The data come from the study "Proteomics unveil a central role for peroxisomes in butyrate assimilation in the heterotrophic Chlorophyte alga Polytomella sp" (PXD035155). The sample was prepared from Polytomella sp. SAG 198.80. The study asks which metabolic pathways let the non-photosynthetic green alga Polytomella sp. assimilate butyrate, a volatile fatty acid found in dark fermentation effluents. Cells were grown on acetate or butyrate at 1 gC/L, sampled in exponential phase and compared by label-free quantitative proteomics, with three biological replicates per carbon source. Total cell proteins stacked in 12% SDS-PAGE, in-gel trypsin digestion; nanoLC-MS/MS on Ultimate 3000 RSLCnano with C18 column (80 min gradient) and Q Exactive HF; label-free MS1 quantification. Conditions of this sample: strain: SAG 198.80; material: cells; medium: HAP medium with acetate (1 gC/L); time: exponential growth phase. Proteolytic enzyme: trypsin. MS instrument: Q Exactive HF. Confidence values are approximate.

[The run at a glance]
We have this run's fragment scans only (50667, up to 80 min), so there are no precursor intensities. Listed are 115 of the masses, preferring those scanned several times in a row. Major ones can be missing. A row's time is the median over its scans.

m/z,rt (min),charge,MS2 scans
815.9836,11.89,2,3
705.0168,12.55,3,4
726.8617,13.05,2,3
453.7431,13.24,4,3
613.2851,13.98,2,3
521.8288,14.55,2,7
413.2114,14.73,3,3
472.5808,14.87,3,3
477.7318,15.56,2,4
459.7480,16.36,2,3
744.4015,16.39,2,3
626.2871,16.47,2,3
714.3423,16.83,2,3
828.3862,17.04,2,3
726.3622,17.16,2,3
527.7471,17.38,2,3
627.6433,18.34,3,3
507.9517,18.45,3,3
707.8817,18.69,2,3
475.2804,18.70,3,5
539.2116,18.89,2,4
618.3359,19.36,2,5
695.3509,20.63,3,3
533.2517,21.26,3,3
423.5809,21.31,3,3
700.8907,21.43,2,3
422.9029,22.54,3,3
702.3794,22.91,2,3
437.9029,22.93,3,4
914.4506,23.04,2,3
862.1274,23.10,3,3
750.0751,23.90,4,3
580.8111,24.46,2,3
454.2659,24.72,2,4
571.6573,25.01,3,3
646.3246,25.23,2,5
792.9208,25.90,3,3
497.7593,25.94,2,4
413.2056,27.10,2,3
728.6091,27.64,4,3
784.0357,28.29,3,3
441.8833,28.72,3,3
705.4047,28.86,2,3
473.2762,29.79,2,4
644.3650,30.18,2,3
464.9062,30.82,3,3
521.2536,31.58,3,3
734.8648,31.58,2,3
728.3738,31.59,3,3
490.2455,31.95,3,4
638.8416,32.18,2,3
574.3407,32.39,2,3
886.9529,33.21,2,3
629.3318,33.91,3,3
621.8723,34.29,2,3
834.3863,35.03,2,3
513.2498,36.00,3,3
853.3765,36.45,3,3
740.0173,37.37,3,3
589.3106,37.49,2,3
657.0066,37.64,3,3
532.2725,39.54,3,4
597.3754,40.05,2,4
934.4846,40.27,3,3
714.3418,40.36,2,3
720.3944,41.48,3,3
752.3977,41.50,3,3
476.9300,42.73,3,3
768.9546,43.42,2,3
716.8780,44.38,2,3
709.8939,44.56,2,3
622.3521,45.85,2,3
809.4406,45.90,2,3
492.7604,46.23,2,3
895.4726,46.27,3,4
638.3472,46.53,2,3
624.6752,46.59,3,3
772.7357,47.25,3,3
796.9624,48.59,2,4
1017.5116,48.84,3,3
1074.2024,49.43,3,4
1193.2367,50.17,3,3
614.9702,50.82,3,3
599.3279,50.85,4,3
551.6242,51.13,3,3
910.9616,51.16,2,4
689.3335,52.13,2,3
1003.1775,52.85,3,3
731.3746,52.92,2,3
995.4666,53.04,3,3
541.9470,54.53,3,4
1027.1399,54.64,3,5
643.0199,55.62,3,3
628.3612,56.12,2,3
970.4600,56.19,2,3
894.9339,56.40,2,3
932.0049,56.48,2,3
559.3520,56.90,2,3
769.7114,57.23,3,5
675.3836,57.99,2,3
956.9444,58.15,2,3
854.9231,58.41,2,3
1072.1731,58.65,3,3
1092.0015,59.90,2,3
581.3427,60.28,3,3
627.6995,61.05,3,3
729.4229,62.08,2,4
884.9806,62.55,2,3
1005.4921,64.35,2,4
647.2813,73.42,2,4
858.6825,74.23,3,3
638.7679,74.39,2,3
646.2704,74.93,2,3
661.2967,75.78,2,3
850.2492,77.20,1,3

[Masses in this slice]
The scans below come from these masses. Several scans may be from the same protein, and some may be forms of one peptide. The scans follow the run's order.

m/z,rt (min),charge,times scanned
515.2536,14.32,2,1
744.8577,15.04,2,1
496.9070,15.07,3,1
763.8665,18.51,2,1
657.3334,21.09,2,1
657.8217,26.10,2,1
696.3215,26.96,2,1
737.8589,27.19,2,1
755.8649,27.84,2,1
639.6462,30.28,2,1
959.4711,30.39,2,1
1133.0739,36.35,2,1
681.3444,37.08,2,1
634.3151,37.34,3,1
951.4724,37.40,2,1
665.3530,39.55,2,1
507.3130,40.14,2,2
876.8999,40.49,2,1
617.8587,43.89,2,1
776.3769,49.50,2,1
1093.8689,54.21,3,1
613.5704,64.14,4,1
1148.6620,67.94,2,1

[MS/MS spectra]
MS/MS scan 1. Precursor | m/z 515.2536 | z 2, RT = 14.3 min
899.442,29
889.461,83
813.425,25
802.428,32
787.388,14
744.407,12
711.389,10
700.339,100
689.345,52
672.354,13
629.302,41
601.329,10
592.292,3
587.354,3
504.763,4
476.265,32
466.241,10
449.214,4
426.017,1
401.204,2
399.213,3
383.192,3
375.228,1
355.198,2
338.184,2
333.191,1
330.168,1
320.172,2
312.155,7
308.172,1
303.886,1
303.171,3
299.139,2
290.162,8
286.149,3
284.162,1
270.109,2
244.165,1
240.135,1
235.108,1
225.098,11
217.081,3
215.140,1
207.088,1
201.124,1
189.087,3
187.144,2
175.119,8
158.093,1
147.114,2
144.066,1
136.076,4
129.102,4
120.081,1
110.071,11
Leading candidate: DTIAYYQR, 99%
Source protein: PCI domain-containing protein (PPAR00522_LOCUS13665, A0A7S0YIT4, Polytomella parva)
Matched peaks:
m/z 136.076: imm(Y)
m/z 158.093: y1-17
m/z 175.119: y1
m/z 189.087: a2
m/z 217.081: b2
m/z 286.149: y2-17
m/z 312.155: b3-18
m/z 330.168: b3
m/z 383.192: b4-18
m/z 401.204: b4
m/z 449.214: y3-17
m/z 466.241: y3
m/z 629.302: y4
m/z 700.339: y5
m/z 813.425: y6

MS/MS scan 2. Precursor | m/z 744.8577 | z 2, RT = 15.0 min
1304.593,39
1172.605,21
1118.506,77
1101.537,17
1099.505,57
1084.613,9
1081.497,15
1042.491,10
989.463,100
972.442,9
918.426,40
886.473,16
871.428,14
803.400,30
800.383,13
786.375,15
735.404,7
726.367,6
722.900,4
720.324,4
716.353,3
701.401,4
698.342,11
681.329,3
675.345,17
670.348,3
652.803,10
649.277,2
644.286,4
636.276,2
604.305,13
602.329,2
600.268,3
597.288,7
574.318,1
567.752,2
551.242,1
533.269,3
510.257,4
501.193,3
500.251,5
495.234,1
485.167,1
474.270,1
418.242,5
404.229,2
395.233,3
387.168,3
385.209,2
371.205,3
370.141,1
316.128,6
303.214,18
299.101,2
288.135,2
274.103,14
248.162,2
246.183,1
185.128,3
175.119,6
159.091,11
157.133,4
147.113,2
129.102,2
Leading candidate: ALWEADQAADDKR, 99%
Source protein: PCI domain-containing protein (PPAR00522_LOCUS13665, A0A7S0YIT4, Polytomella parva)
Matched peaks:
m/z 157.133: a2
m/z 159.091: imm(W)
m/z 175.119: y1
m/z 185.128: b2
m/z 288.135: internal-WE-28
m/z 303.214: y2
m/z 316.128: internal-WE
m/z 371.205: b3
m/z 387.168: internal-WEA
m/z 418.242: y3
m/z 495.234: y9^2
m/z 500.251: b4
m/z 533.269: y4
m/z 551.242: y10-17^2
m/z 604.305: y5
m/z 644.286: y11-17^2
m/z 652.803: y11^2
m/z 675.345: y6
m/z 786.375: y7-17
m/z 803.400: y7
m/z 918.426: y8
m/z 972.442: y9-17
m/z 989.463: y9
m/z 1118.506: y10
m/z 1304.593: y11

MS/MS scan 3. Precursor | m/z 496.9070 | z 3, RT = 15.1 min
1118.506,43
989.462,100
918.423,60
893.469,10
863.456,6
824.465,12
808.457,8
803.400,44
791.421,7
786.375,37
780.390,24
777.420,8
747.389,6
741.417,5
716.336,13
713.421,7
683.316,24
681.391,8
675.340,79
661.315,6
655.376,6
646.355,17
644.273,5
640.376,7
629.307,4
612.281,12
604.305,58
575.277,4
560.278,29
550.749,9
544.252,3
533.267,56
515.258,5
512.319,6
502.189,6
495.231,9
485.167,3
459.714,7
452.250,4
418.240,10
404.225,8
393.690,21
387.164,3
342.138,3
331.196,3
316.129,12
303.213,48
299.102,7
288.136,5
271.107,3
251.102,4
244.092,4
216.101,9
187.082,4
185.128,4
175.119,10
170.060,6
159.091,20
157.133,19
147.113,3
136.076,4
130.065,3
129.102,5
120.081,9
Same neutral mass as scan 2, in a different charge state and at about the same time. Shared peaks include that scan's y4, y5, y6, y7, y8, y9, y9^2 and y10.
Leading candidate: ALWEADQAADDKR, 99%
Source protein: PCI domain-containing protein (PPAR00522_LOCUS13665, A0A7S0YIT4, Polytomella parva)
Matched peaks:
m/z 157.133: a2
m/z 159.091: imm(W)
m/z 175.119: y1
m/z 185.128: b2
m/z 244.092: internal-DQ
m/z 288.136: internal-WE-28
m/z 303.213: y2
m/z 316.129: internal-WE
m/z 387.164: internal-WEA
m/z 393.690: y7-17^2
m/z 418.240: y3
m/z 459.714: y8^2
m/z 495.231: y9^2
m/z 502.189: internal-WEAD
m/z 515.258: y4-18
m/z 533.267: y4
m/z 550.749: y10-18^2
m/z 604.305: y5
m/z 675.340: y6
m/z 786.375: y7-17
m/z 803.400: y7
m/z 918.423: y8
m/z 989.462: y9
m/z 1118.506: y10

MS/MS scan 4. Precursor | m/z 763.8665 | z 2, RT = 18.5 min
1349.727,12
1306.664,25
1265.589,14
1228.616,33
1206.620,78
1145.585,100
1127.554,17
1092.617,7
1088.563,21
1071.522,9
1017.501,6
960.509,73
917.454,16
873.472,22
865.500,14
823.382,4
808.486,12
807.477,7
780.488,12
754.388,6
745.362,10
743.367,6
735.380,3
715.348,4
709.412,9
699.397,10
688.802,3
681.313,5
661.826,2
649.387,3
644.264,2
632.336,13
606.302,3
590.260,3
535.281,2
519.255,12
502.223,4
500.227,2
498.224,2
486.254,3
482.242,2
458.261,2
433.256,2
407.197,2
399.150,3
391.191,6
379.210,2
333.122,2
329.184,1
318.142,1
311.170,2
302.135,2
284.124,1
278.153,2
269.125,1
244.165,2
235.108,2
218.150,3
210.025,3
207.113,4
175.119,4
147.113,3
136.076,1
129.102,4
Leading candidate: SFM[Oxidation]GQSLQLQSER, 99%
Source protein: PCI domain-containing protein (PPAR00522_LOCUS13665, A0A7S0YIT4, Polytomella parva)
Matched peaks:
m/z 175.119: y1
m/z 207.113: a2
m/z 235.108: b2
m/z 311.170: internal-QSL-18
m/z 318.142: b3-64
m/z 329.184: internal-QSL
m/z 333.122: internal-M[Oxidation]GQ
m/z 391.191: y3
m/z 502.223: y4-17
m/z 519.255: y4
m/z 590.260: b6-64
m/z 632.336: y5
m/z 743.367: y6-17
m/z 873.472: y7
m/z 960.509: y8
m/z 1071.522: y9-17
m/z 1088.563: y9
m/z 1145.585: y10

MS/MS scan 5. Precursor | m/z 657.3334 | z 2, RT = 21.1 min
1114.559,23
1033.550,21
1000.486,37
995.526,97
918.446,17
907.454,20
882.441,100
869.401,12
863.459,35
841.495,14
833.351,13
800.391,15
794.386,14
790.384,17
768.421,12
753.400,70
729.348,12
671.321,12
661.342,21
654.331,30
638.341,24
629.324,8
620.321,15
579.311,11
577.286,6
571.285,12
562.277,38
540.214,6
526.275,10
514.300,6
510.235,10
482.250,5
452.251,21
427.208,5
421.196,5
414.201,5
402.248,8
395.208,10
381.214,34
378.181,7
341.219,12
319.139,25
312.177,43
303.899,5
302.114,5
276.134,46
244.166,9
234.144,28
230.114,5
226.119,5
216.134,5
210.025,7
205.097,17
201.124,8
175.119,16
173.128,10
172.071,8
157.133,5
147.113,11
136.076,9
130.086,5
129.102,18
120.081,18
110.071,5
Leading candidate: NGFLEVQVDHR, 99%
Source protein: PCI domain-containing protein (PPAR00522_LOCUS13665, A0A7S0YIT4, Polytomella parva)
Matched peaks:
m/z 110.071: imm(H)
m/z 120.081: imm(F)
m/z 172.071: b2
m/z 175.119: y1
m/z 302.114: b3-17
m/z 312.177: y2
m/z 319.139: b3
m/z 427.208: y3
m/z 526.275: y4
m/z 654.331: y5
m/z 753.400: y6
m/z 882.441: y7
m/z 995.526: y8

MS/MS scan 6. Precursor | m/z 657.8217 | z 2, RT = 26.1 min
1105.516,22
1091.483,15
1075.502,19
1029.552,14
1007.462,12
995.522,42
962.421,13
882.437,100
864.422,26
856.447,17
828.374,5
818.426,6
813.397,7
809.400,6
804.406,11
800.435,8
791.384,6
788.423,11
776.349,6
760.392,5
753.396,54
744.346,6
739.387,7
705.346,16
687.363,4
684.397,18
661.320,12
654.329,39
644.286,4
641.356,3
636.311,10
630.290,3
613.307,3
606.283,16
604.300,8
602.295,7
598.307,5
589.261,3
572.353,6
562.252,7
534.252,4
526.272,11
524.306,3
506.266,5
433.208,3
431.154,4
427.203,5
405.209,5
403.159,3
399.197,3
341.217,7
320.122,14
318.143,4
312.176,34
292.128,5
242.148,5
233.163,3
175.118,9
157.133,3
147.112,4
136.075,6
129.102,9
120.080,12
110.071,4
Relative to scan 5, this peptide measures about 0.98 Da heavier. Shared peaks include scan 5's y1, y2, y3, y4, y5, y6, y7 and y8. Moved by the same mass: scan 5's b3 to 320.122.
Leading candidate: N[Deamidated]GFLEVQVDHR, 98%
Source protein: PCI domain-containing protein (PPAR00522_LOCUS13665, A0A7S0YIT4, Polytomella parva)
Matched peaks:
m/z 110.071: imm(H)
m/z 120.080: imm(F)
m/z 175.118: y1
m/z 292.128: a3
m/z 312.176: y2
m/z 320.122: b3
m/z 405.209: a4
m/z 427.203: y3
m/z 433.208: b4
m/z 526.272: y4
m/z 534.252: a5
m/z 562.252: b5
m/z 644.286: b6-17
m/z 654.329: y5
m/z 661.320: b6
m/z 753.396: y6
m/z 864.422: y7-18
m/z 882.437: y7
m/z 995.522: y8

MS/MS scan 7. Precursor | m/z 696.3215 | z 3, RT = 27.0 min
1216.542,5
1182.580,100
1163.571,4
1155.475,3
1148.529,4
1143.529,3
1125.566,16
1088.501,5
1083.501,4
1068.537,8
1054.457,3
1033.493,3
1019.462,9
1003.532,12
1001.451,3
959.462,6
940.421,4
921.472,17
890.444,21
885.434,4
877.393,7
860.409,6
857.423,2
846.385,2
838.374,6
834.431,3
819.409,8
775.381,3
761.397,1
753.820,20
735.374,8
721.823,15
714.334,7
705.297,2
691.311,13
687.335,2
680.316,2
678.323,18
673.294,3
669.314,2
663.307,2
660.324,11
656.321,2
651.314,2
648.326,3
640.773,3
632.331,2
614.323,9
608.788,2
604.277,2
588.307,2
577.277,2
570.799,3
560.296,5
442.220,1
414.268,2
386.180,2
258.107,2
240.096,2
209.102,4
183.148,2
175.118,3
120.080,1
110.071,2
Leading candidate: EQLPIPEGAM[Oxidation]QYHLEC[Carbamidomethyl]R, 90%
Source protein: PCI domain-containing protein (PPAR00522_LOCUS13665, A0A7S0YIT4, Polytomella parva)
Matched peaks:
m/z 110.071: imm(H)
m/z 175.118: y1
m/z 240.096: b2-18
m/z 258.107: b2
m/z 577.277: y4
m/z 640.773: y10^2
m/z 673.294: y11-64^2
m/z 705.297: y11^2
m/z 714.334: y5
m/z 721.823: y12-64^2
m/z 753.820: y12^2
m/z 877.393: y6
m/z 1216.542: y10-64

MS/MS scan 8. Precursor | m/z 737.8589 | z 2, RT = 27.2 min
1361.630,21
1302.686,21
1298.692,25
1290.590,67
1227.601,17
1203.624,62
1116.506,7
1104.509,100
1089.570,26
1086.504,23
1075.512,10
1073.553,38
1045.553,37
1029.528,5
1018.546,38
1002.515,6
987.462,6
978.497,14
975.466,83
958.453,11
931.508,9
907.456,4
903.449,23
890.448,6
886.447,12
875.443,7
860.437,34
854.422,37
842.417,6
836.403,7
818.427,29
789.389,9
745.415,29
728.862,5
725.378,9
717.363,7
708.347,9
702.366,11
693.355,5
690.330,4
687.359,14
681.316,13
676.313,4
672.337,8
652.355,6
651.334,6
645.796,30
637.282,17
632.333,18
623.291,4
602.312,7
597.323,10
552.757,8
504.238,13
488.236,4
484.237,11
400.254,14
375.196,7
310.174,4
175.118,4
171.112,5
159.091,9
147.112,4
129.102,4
Leading candidate: LAWEDDLKEAER, 99%
Source protein: PCI domain-containing protein (PPAR00522_LOCUS13665, A0A7S0YIT4, Polytomella parva)
Matched peaks:
m/z 159.091: imm(W)
m/z 175.118: y1
m/z 375.196: y3
m/z 488.236: y8^2
m/z 504.238: y4
m/z 552.757: y9^2
m/z 632.333: y5
m/z 637.282: y10-17^2
m/z 645.796: y10^2
m/z 681.316: y11^2
m/z 745.415: y6
m/z 860.437: y7
m/z 975.466: y8
m/z 1086.504: y9-18
m/z 1104.509: y9
m/z 1290.590: y10
m/z 1361.630: y11
Likely also present: SKELTTEIDNNIEQISSYK, charge 3, m/z 738.03; its peaks: y1 147.112, y2 310.174, y4 484.237, y5 597.323, y6 725.378, b7 789.389, y7 854.422

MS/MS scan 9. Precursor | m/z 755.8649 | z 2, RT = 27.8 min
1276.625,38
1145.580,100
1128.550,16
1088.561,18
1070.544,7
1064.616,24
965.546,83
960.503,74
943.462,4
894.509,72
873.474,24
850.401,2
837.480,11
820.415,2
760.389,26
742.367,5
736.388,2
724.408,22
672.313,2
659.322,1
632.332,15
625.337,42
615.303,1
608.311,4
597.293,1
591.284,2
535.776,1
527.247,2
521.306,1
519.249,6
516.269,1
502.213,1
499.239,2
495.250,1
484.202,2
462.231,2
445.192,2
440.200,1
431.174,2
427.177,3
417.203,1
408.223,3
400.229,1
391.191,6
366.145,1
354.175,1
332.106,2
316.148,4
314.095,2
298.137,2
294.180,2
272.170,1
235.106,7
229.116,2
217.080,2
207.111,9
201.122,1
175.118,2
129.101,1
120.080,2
Relative to scan 4, the neutral mass is about 16.00 Da lighter. The peaks in common include scan 4's y1, y3, y4, y5, y7, y8, y9 and y10.
Leading candidate: SFMGQSLQLQSER, 99%
Source protein: PCI domain-containing protein (PPAR00522_LOCUS13665, A0A7S0YIT4, Polytomella parva)
Matched peaks:
m/z 120.080: imm(F)
m/z 175.118: y1
m/z 201.122: internal-SL
m/z 207.111: a2
m/z 217.080: internal-SE
m/z 235.106: b2
m/z 366.145: b3
m/z 391.191: y3
m/z 519.249: y4
m/z 535.776: y9-18^2
m/z 615.303: y5-17
m/z 632.332: y5
m/z 760.389: y6
m/z 873.474: y7
m/z 960.503: y8
m/z 1070.544: y9-18
m/z 1088.561: y9
m/z 1128.550: y10-17
m/z 1145.580: y10
m/z 1276.625: y11

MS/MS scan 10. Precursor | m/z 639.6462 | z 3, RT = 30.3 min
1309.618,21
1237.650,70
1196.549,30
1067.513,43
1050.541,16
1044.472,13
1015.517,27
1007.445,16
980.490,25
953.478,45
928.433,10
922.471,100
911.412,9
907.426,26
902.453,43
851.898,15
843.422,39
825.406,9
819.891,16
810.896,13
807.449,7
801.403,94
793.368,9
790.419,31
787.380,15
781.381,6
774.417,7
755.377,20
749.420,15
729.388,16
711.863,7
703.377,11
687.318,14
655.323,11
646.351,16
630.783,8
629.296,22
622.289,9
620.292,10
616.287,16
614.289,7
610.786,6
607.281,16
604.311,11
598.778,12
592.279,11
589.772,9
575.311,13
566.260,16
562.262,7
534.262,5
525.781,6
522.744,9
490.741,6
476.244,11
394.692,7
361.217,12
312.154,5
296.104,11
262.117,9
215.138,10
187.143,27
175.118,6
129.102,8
Leading candidate: TLESLLESHNM[Oxidation]AVDVSR, 99%
Source protein: PCI domain-containing protein (PPAR00522_LOCUS13665, A0A7S0YIT4, Polytomella parva)
Matched peaks:
m/z 175.118: y1
m/z 187.143: a2
m/z 215.138: b2
m/z 361.217: y3
m/z 476.244: y4
m/z 522.744: y9^2
m/z 534.262: y10-64^2
m/z 566.260: y10^2
m/z 575.311: y5
m/z 598.778: y11-64^2
m/z 630.783: y11^2
m/z 646.351: y6
m/z 655.323: y12-64^2
m/z 687.318: y12^2
m/z 729.388: y7-64
m/z 755.377: y14-64^2
m/z 787.380: y14^2
m/z 843.422: y8-64
m/z 851.898: y15^2
m/z 907.426: y8
m/z 980.490: y9-64
m/z 1044.472: y9
m/z 1067.513: y10-64

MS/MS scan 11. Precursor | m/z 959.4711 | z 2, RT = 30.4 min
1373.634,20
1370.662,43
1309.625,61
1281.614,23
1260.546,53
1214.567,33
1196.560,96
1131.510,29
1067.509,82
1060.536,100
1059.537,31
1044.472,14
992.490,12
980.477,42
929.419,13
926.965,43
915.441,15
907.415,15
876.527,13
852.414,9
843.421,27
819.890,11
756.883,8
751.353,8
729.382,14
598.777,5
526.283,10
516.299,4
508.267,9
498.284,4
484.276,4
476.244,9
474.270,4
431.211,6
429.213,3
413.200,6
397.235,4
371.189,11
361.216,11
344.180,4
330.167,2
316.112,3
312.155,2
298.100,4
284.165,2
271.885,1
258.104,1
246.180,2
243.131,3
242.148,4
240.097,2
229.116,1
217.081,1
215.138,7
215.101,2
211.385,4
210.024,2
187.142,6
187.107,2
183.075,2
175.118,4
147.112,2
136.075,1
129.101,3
Leading candidate: TLESLLESHNM[Oxidation]AVDVSR at M+1, 99%
Source protein: PCI domain-containing protein (PPAR00522_LOCUS13665, A0A7S0YIT4, Polytomella parva)
Matched peaks:
m/z 175.118: y1
m/z 187.142: a2
m/z 215.138: b2
m/z 344.180: b3
m/z 361.216: y3
m/z 413.200: b4-18
m/z 431.211: b4
m/z 476.244: y4
m/z 526.283: b5-18
m/z 729.382: y7-64
m/z 819.890: b15-17^2
m/z 843.421: y8-64
m/z 907.415: y8
m/z 926.965: precursor-64^2
m/z 980.477: y9-64
m/z 992.490: b9-18
m/z 1044.472: y9
m/z 1067.509: y10-64
m/z 1131.510: y10
m/z 1196.560: y11-64
m/z 1260.546: y11
m/z 1373.634: y12

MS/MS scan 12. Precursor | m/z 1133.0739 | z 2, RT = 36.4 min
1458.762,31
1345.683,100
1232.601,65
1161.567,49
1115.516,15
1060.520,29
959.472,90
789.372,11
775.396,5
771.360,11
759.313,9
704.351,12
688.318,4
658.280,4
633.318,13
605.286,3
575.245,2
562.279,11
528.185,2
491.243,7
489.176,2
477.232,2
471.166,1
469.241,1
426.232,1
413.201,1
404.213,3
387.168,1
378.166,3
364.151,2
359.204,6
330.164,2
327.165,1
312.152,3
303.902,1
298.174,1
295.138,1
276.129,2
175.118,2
Leading candidate: LSEFQTTILATTPSAAAASGAEK, 99%
Source protein: PCI domain-containing protein (PPAR00522_LOCUS13665, A0A7S0YIT4, Polytomella parva)
Matched peaks:
m/z 312.152: b3-18
m/z 327.165: internal-PSAA
m/z 330.164: b3
m/z 364.151: internal-SEF
m/z 404.213: y4
m/z 469.241: internal-PSAAAA
m/z 477.232: b4
m/z 491.243: y5
m/z 562.279: y6
m/z 605.286: b5
m/z 633.318: y7
m/z 688.318: b6-18
m/z 704.351: y8
m/z 775.396: y9
m/z 789.372: b7-18
m/z 959.472: y11
m/z 1060.520: y12
m/z 1161.567: y13
m/z 1232.601: y14
m/z 1345.683: y15
m/z 1458.762: y16

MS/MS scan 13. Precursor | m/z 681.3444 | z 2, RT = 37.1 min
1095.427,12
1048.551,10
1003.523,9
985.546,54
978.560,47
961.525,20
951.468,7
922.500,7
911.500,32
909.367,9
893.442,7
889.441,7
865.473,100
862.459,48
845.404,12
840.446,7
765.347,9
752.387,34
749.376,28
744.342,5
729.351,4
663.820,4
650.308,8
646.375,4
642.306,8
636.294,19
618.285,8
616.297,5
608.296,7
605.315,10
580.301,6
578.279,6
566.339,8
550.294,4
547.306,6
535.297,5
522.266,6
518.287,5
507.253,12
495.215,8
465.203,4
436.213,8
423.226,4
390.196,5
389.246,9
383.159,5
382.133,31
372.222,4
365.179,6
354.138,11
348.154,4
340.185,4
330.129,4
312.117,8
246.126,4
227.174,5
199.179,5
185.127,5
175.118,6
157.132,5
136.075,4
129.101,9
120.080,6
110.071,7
Leading candidate: EAEAVLIEAAW[Dioxidation]K, 90%
Source protein: PCI domain-containing protein (PPAR00522_LOCUS13665, A0A7S0YIT4, Polytomella parva)
Matched peaks:
m/z 129.101: y1-18
m/z 312.117: b3-18
m/z 330.129: b3
m/z 348.154: y2-17
m/z 365.179: y2
m/z 436.213: y3
m/z 507.253: y4
m/z 618.285: y5-18
m/z 636.294: y5
m/z 749.376: y6
m/z 862.459: y7
m/z 961.525: y8

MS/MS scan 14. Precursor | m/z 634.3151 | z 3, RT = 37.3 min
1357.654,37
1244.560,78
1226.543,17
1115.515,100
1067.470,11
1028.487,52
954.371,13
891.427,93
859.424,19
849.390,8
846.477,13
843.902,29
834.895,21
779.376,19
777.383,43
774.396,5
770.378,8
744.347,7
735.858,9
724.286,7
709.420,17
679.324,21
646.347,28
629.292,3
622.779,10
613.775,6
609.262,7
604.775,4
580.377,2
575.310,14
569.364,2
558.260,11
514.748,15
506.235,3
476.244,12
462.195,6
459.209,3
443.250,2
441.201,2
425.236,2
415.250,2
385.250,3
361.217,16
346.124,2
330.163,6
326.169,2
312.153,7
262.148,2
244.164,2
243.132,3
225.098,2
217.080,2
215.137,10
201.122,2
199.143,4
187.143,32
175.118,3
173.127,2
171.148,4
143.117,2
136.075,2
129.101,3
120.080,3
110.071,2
Compared with scan 10, the neutral mass is about 15.99 Da lighter. Shared peaks include that scan's b2, y1, y3, y4, y5 and y6. Shifted by that mass, divided by the ion's charge: scan 10's y8 to 891.427, y9 to 1028.487, y9^2 to 514.748, y10^2 to 558.260, y11^2 to 622.779.
Leading candidate: TLESLLESHNMAVDVSR, 99%
Source protein: PCI domain-containing protein (PPAR00522_LOCUS13665, A0A7S0YIT4, Polytomella parva)
Matched peaks:
m/z 110.071: imm(H)
m/z 173.127: internal-SL-28
m/z 175.118: y1
m/z 187.143: a2
m/z 201.122: internal-SL
m/z 215.137: b2
m/z 217.080: internal-ES
m/z 225.098: internal-SH
m/z 243.132: internal-LE
m/z 262.148: y2
m/z 312.153: internal-LES-18
m/z 326.169: b3-18
m/z 330.163: internal-LES
m/z 361.217: y3
m/z 459.209: y4-17
m/z 476.244: y4
m/z 506.235: y9-17^2
m/z 514.748: y9^2
m/z 558.260: y10^2
m/z 575.310: y5
m/z 613.775: y11-18^2
m/z 622.779: y11^2
m/z 646.347: y6
m/z 679.324: y12^2
m/z 735.858: y13^2
m/z 770.378: y14-18^2
m/z 777.383: y7
m/z 779.376: y14^2
m/z 834.895: y15-18^2
m/z 843.902: y15^2
m/z 891.427: y8
m/z 1028.487: y9
m/z 1115.515: y10
m/z 1226.543: y11-18
m/z 1244.560: y11
m/z 1357.654: y12

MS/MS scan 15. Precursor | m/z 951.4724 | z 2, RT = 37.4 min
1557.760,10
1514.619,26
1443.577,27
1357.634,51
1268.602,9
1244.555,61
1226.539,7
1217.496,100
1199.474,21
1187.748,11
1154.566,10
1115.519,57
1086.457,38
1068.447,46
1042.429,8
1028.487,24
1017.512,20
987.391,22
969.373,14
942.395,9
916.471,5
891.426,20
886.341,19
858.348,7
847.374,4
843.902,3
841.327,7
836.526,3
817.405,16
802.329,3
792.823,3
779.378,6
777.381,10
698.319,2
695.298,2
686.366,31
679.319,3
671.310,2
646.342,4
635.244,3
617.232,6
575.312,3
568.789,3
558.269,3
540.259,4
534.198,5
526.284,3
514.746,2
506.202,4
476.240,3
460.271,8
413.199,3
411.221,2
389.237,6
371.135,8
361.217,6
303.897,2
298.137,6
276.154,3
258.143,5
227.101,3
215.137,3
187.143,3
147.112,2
Leading candidate: TLESLLESHNMAVDVSR at M+1, 99%
Source protein: PCI domain-containing protein (PPAR00522_LOCUS13665, A0A7S0YIT4, Polytomella parva)
Matched peaks:
m/z 187.143: a2
m/z 215.137: b2
m/z 361.217: y3
m/z 413.199: b4-18
m/z 476.240: y4
m/z 514.746: y9^2
m/z 526.284: b5-18
m/z 558.269: y10^2
m/z 575.312: y5
m/z 646.342: y6
m/z 679.319: y12^2
m/z 777.381: y7
m/z 779.378: y14^2
m/z 843.902: y15^2
m/z 891.426: y8
m/z 1028.487: y9
m/z 1115.519: y10
m/z 1226.539: y11-18
m/z 1244.555: y11
m/z 1357.634: y12
m/z 1557.760: y14

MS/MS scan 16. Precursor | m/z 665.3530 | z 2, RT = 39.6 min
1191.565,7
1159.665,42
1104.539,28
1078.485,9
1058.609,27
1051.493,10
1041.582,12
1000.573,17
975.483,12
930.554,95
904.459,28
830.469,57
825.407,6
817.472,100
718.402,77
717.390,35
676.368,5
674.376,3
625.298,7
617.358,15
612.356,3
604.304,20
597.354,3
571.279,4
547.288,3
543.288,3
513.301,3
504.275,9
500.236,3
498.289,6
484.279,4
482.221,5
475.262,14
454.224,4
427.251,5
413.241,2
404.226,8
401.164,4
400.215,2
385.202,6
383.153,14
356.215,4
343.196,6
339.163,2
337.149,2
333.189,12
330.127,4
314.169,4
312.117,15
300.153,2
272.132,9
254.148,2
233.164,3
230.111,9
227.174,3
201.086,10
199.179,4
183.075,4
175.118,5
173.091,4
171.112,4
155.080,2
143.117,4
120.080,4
Compared with scan 13, the neutral mass is about 31.98 Da lighter. Recurring here: that scan's b3. Shifted by that mass: scan 13's y2 to 333.189, y3 to 404.226, y4 to 475.262, y5 to 604.304, y6 to 717.390.
Leading candidate: EAEAVLIEAAWK, 99%
Source protein: PCI domain-containing protein (PPAR00522_LOCUS13665, A0A7S0YIT4, Polytomella parva)
Matched peaks:
m/z 173.091: a2
m/z 183.075: b2-18
m/z 201.086: b2
m/z 300.153: internal-EAV
m/z 312.117: b3-18
m/z 314.169: internal-IEA
m/z 330.127: b3
m/z 333.189: y2
m/z 356.215: internal-LIE
m/z 383.153: b4-18
m/z 385.202: internal-IEAA
m/z 401.164: b4
m/z 404.226: y3
m/z 427.251: internal-LIEA
m/z 475.262: y4
m/z 482.221: b5-18
m/z 500.236: b5
m/z 604.304: y5
m/z 717.390: y6
m/z 830.469: y7
m/z 1000.573: y9
Likely also present: AVTQLVTLTLDR, charge 2, m/z 665.39; its peaks: b2 171.112, y1 175.118, b4 400.215, y4 504.275, b5 513.301, y5 617.358, y6 718.402, y7 817.472, y8 930.554, y9 1058.609, y10 1159.665

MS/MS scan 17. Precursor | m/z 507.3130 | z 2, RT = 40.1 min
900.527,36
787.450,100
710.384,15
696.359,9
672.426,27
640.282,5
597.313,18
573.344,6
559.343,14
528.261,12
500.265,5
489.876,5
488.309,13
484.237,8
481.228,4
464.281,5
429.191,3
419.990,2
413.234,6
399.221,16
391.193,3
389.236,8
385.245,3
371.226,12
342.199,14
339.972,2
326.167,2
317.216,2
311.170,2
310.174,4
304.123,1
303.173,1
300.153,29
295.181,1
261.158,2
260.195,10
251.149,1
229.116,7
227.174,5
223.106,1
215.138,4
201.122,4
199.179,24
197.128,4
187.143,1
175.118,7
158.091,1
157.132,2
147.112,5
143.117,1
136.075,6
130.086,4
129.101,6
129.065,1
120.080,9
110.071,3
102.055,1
Leading candidate: LLDLAVELK, 99%
Source protein: PCI domain-containing protein (PPAR00522_LOCUS13665, A0A7S0YIT4, Polytomella parva)
Matched peaks:
m/z 102.055: imm(E)
m/z 129.101: y1-18
m/z 130.086: y1-17
m/z 147.112: y1
m/z 199.179: a2
m/z 201.122: internal-LD-28
m/z 227.174: b2
m/z 229.116: internal-LD
m/z 260.195: y2
m/z 300.153: internal-DLA
m/z 342.199: b3
m/z 371.226: y3-18
m/z 389.236: y3
m/z 399.221: internal-DLAV
m/z 413.234: internal-LDLA
m/z 488.309: y4
m/z 559.343: y5
m/z 672.426: y6
m/z 787.450: y7
m/z 900.527: y8

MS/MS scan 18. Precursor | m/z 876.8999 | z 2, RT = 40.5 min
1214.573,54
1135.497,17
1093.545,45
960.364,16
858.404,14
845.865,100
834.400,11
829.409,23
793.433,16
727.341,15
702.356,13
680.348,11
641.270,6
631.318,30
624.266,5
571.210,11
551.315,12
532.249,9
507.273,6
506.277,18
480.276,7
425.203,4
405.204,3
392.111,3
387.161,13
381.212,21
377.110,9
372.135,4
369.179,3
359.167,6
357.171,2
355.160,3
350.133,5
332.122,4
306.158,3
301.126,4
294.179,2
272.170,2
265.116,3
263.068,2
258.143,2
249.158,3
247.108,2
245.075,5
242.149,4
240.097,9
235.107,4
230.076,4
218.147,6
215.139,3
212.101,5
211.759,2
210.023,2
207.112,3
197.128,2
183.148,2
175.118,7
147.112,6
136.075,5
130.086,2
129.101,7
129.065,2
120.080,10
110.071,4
Leading candidate: [Gln->pyro-Glu]-QQFSDAGNELEAVYAK, 99%
Source protein: PCI domain-containing protein (PPAR00522_LOCUS13665, A0A7S0YIT4, Polytomella parva)
Matched peaks:
m/z 120.080: imm(F)
m/z 129.101: y1-18
m/z 130.086: y1-17
m/z 136.075: imm(Y)
m/z 147.112: y1
m/z 212.101: a2
m/z 218.147: y2
m/z 240.097: b2
m/z 332.122: internal-FSD-18
m/z 350.133: internal-FSD
m/z 357.171: internal-NEL
m/z 359.167: a3
m/z 381.212: y3
m/z 387.161: b3
m/z 480.276: y4
m/z 551.315: y5
m/z 571.210: b5-18
m/z 631.318: y12-18^2
m/z 680.348: y6
m/z 793.433: y7
m/z 960.364: b9
m/z 1093.545: y10

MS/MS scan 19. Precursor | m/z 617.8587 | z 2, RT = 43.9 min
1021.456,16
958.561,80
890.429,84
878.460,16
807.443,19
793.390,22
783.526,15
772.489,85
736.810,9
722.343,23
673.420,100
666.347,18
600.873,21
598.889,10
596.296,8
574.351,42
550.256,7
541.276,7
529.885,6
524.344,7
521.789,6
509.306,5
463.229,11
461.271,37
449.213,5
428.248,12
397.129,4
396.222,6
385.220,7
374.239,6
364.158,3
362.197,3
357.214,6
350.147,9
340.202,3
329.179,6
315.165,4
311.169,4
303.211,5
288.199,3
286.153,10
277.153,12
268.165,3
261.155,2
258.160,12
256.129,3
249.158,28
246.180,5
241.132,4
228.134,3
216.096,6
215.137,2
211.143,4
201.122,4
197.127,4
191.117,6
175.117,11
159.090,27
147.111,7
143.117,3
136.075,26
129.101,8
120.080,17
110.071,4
Leading candidate: LYWVVISQVK, 99%
Source protein: PCI domain-containing protein (PPAR00522_LOCUS13665, A0A7S0YIT4, Polytomella parva)
Matched peaks:
m/z 129.101: y1-18
m/z 136.075: imm(Y)
m/z 147.111: y1
m/z 159.090: imm(W)
m/z 201.122: internal-IS
m/z 216.096: internal-SQ
m/z 228.134: internal-QV
m/z 246.180: y2
m/z 249.158: a2
m/z 258.160: internal-WV-28
m/z 277.153: b2
m/z 286.153: internal-WV
m/z 311.169: internal-ISQ-18
m/z 315.165: internal-SQV
m/z 329.179: internal-ISQ
m/z 350.147: internal-YW
m/z 357.214: y3-17
m/z 374.239: y3
m/z 385.220: internal-WVV
m/z 428.248: internal-VISQ
m/z 449.213: internal-YWV
m/z 461.271: y4
m/z 463.229: b3
m/z 574.351: y5
m/z 673.420: y6
m/z 772.489: y7
m/z 958.561: y8

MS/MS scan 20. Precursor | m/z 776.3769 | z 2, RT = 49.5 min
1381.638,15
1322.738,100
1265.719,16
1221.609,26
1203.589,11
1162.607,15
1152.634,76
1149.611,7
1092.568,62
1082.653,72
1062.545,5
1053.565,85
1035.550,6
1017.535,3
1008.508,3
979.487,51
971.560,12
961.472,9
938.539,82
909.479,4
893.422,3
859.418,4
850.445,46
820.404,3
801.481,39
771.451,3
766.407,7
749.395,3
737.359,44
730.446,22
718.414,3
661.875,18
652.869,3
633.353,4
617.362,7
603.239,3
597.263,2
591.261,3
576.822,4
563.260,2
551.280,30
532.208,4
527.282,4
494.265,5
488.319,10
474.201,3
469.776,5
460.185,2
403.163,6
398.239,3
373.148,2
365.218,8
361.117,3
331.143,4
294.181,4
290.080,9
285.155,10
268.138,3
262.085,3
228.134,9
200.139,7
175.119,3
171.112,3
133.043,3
Leading candidate: VAC[Carbamidomethyl]ELELWGEAFK, 99%
Source protein: PCI domain-containing protein (PPAR00522_LOCUS13665, A0A7S0YIT4, Polytomella parva)
Matched peaks:
m/z 133.043: imm(C(cam))
m/z 171.112: b2
m/z 294.181: y2
m/z 331.143: b3
m/z 361.117: internal-AC[Carbamidomethyl]E
m/z 365.218: y3
m/z 373.148: internal-WGE
m/z 403.163: internal-C[Carbamidomethyl]EL
m/z 460.185: b4
m/z 474.201: internal-AC[Carbamidomethyl]EL
m/z 494.265: y4
m/z 532.208: internal-C[Carbamidomethyl]ELE
m/z 551.280: y5
m/z 737.359: y6
m/z 850.445: y7
m/z 961.472: y8-18
m/z 979.487: y8
m/z 1092.568: y9
m/z 1221.609: y10
m/z 1381.638: y11

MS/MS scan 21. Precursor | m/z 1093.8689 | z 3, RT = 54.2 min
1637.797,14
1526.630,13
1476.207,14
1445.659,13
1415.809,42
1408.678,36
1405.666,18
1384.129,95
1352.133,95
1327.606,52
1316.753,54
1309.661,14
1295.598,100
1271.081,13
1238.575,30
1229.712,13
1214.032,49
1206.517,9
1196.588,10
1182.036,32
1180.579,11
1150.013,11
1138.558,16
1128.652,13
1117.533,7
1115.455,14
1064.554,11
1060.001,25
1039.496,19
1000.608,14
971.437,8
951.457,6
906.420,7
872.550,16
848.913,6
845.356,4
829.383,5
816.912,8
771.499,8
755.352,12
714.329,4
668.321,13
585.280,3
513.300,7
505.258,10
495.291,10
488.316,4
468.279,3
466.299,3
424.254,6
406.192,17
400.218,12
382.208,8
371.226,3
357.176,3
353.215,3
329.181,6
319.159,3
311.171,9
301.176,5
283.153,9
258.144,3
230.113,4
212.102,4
Leading candidate: AASVAILNIEDLEEDARPEDLM[Oxidation]LSYVSGDK, 90%
Source protein: PCI domain-containing protein (PPAR00522_LOCUS13665, A0A7S0YIT4, Polytomella parva)
Matched peaks:
m/z 212.102: b3-18
m/z 230.113: b3
m/z 258.144: internal-ASV
m/z 311.171: b4-18
m/z 319.159: y3
m/z 329.181: b4
m/z 357.176: internal-NIE
m/z 371.226: internal-SVAI
m/z 382.208: b5-18
m/z 400.218: b5
m/z 406.192: y4
m/z 495.291: b6-18
m/z 505.258: y5
m/z 513.300: b6
m/z 668.321: y6
m/z 755.352: y7
m/z 816.912: y15-64^2
m/z 848.913: y15^2
m/z 906.420: y16^2
m/z 1064.554: y10-64
m/z 1182.036: y21-64^2
m/z 1214.032: y21^2
m/z 1295.598: y23-64^2
m/z 1327.606: y23^2
m/z 1384.129: y24^2
m/z 1476.207: y26^2
m/z 1637.797: b16-17

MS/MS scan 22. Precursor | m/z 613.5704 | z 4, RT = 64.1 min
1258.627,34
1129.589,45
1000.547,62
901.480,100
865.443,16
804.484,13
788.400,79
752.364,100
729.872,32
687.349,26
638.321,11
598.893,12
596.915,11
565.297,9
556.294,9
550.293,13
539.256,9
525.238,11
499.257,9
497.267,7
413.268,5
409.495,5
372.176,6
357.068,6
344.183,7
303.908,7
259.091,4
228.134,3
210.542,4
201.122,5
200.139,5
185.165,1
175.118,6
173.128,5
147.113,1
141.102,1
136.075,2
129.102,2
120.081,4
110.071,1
Leading candidate: NLSHSVNIQSLEEVITHFLDR, 99%
Source protein: PCI domain-containing protein (PPAR00522_LOCUS13665, A0A7S0YIT4, Polytomella parva)
Matched peaks:
m/z 110.071: imm(H)
m/z 120.081: imm(F)
m/z 173.128: internal-LS-28
m/z 175.118: y1
m/z 200.139: a2
m/z 201.122: internal-LS
m/z 228.134: b2
m/z 259.091: internal-EE
m/z 344.183: y5^2
m/z 372.176: internal-LEE
m/z 539.256: b5
m/z 550.293: y4
m/z 556.294: y9-18^2
m/z 565.297: y9^2
m/z 638.321: b6
m/z 687.349: y5
m/z 729.872: y12^2
m/z 752.364: b7
m/z 788.400: y6
m/z 865.443: b8
m/z 901.480: y7
m/z 1000.547: y8
m/z 1129.589: y9
m/z 1258.627: y10

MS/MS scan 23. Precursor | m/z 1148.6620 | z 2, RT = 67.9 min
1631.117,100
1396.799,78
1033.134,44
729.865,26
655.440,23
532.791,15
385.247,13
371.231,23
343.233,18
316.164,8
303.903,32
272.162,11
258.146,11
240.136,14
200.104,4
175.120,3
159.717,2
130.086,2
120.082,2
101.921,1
Leading candidate: VSAIIPFATPAQIESLIVEAVK, 60%; other, 40%
Source protein: PCI domain-containing protein (PPAR00522_LOCUS13665, A0A7S0YIT4, Polytomella parva), if the peptide is right
Matched peaks:
m/z 120.082: imm(F)
m/z 130.086: y1-17
m/z 240.136: b3-18
m/z 258.146: b3
m/z 272.162: internal-SAI
m/z 316.164: internal-PFA
m/z 343.233: a4
m/z 371.231: b4
m/z 385.247: internal-SAII
m/z 1396.799: y13

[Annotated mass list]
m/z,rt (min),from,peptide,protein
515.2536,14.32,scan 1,DTIAYYQR,PCI domain-containing protein (A0A7S0YIT4)
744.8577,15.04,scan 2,ALWEADQAADDKR,PCI domain-containing protein (A0A7S0YIT4)
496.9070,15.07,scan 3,ALWEADQAADDKR,PCI domain-containing protein (A0A7S0YIT4)
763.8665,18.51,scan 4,SFM[Oxidation]GQSLQLQSER,PCI domain-containing protein (A0A7S0YIT4)
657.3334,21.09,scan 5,NGFLEVQVDHR,PCI domain-containing protein (A0A7S0YIT4)
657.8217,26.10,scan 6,N[Deamidated]GFLEVQVDHR,PCI domain-containing protein (A0A7S0YIT4)
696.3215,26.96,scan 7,EQLPIPEGAM[Oxidation]QYHLEC[Carbamidomethyl]R,PCI domain-containing protein (A0A7S0YIT4)
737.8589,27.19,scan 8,LAWEDDLKEAER,PCI domain-containing protein (A0A7S0YIT4)
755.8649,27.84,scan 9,SFMGQSLQLQSER,PCI domain-containing protein (A0A7S0YIT4)
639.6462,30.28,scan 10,TLESLLESHNM[Oxidation]AVDVSR,PCI domain-containing protein (A0A7S0YIT4)
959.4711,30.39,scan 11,TLESLLESHNM[Oxidation]AVDVSR at M+1,PCI domain-containing protein (A0A7S0YIT4)
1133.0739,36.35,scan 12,LSEFQTTILATTPSAAAASGAEK,PCI domain-containing protein (A0A7S0YIT4)
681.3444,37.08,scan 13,EAEAVLIEAAW[Dioxidation]K,PCI domain-containing protein (A0A7S0YIT4)
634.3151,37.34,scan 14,TLESLLESHNMAVDVSR,PCI domain-containing protein (A0A7S0YIT4)
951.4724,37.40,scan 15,TLESLLESHNMAVDVSR at M+1,PCI domain-containing protein (A0A7S0YIT4)
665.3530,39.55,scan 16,EAEAVLIEAAWK,PCI domain-containing protein (A0A7S0YIT4)
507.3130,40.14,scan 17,LLDLAVELK,PCI domain-containing protein (A0A7S0YIT4)
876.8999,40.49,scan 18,[Gln->pyro-Glu]-QQFSDAGNELEAVYAK,PCI domain-containing protein (A0A7S0YIT4)
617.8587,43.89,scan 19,LYWVVISQVK,PCI domain-containing protein (A0A7S0YIT4)
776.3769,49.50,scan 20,VAC[Carbamidomethyl]ELELWGEAFK,PCI domain-containing protein (A0A7S0YIT4)
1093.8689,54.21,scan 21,AASVAILNIEDLEEDARPEDLM[Oxidation]LSYVSGDK,PCI domain-containing protein (A0A7S0YIT4)
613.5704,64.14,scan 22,NLSHSVNIQSLEEVITHFLDR,PCI domain-containing protein (A0A7S0YIT4)
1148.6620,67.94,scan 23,VSAIIPFATPAQIESLIVEAVK (uncertain),"PCI domain-containing protein (A0A7S0YIT4), if the peptide is right"

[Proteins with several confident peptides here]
- Scans 1, 2, 3, 4, 5, 6, 7, 8, 9, 10, 11, 12, 13, 14, 15, 16, 17, 18, 19, 20, 21 and 22: 15 peptides of PCI domain-containing protein (PPAR00522_LOCUS13665, A0A7S0YIT4, Polytomella parva). These scans cover residues 61-69, 83-103, 115-144, 222-238, 244-256, 276-283, 304-313, 360-372, 517-527, 537-552, 560-599, 735-746, 754-766 and 769-780 of its 993 residues. Scan 23 may belong here too.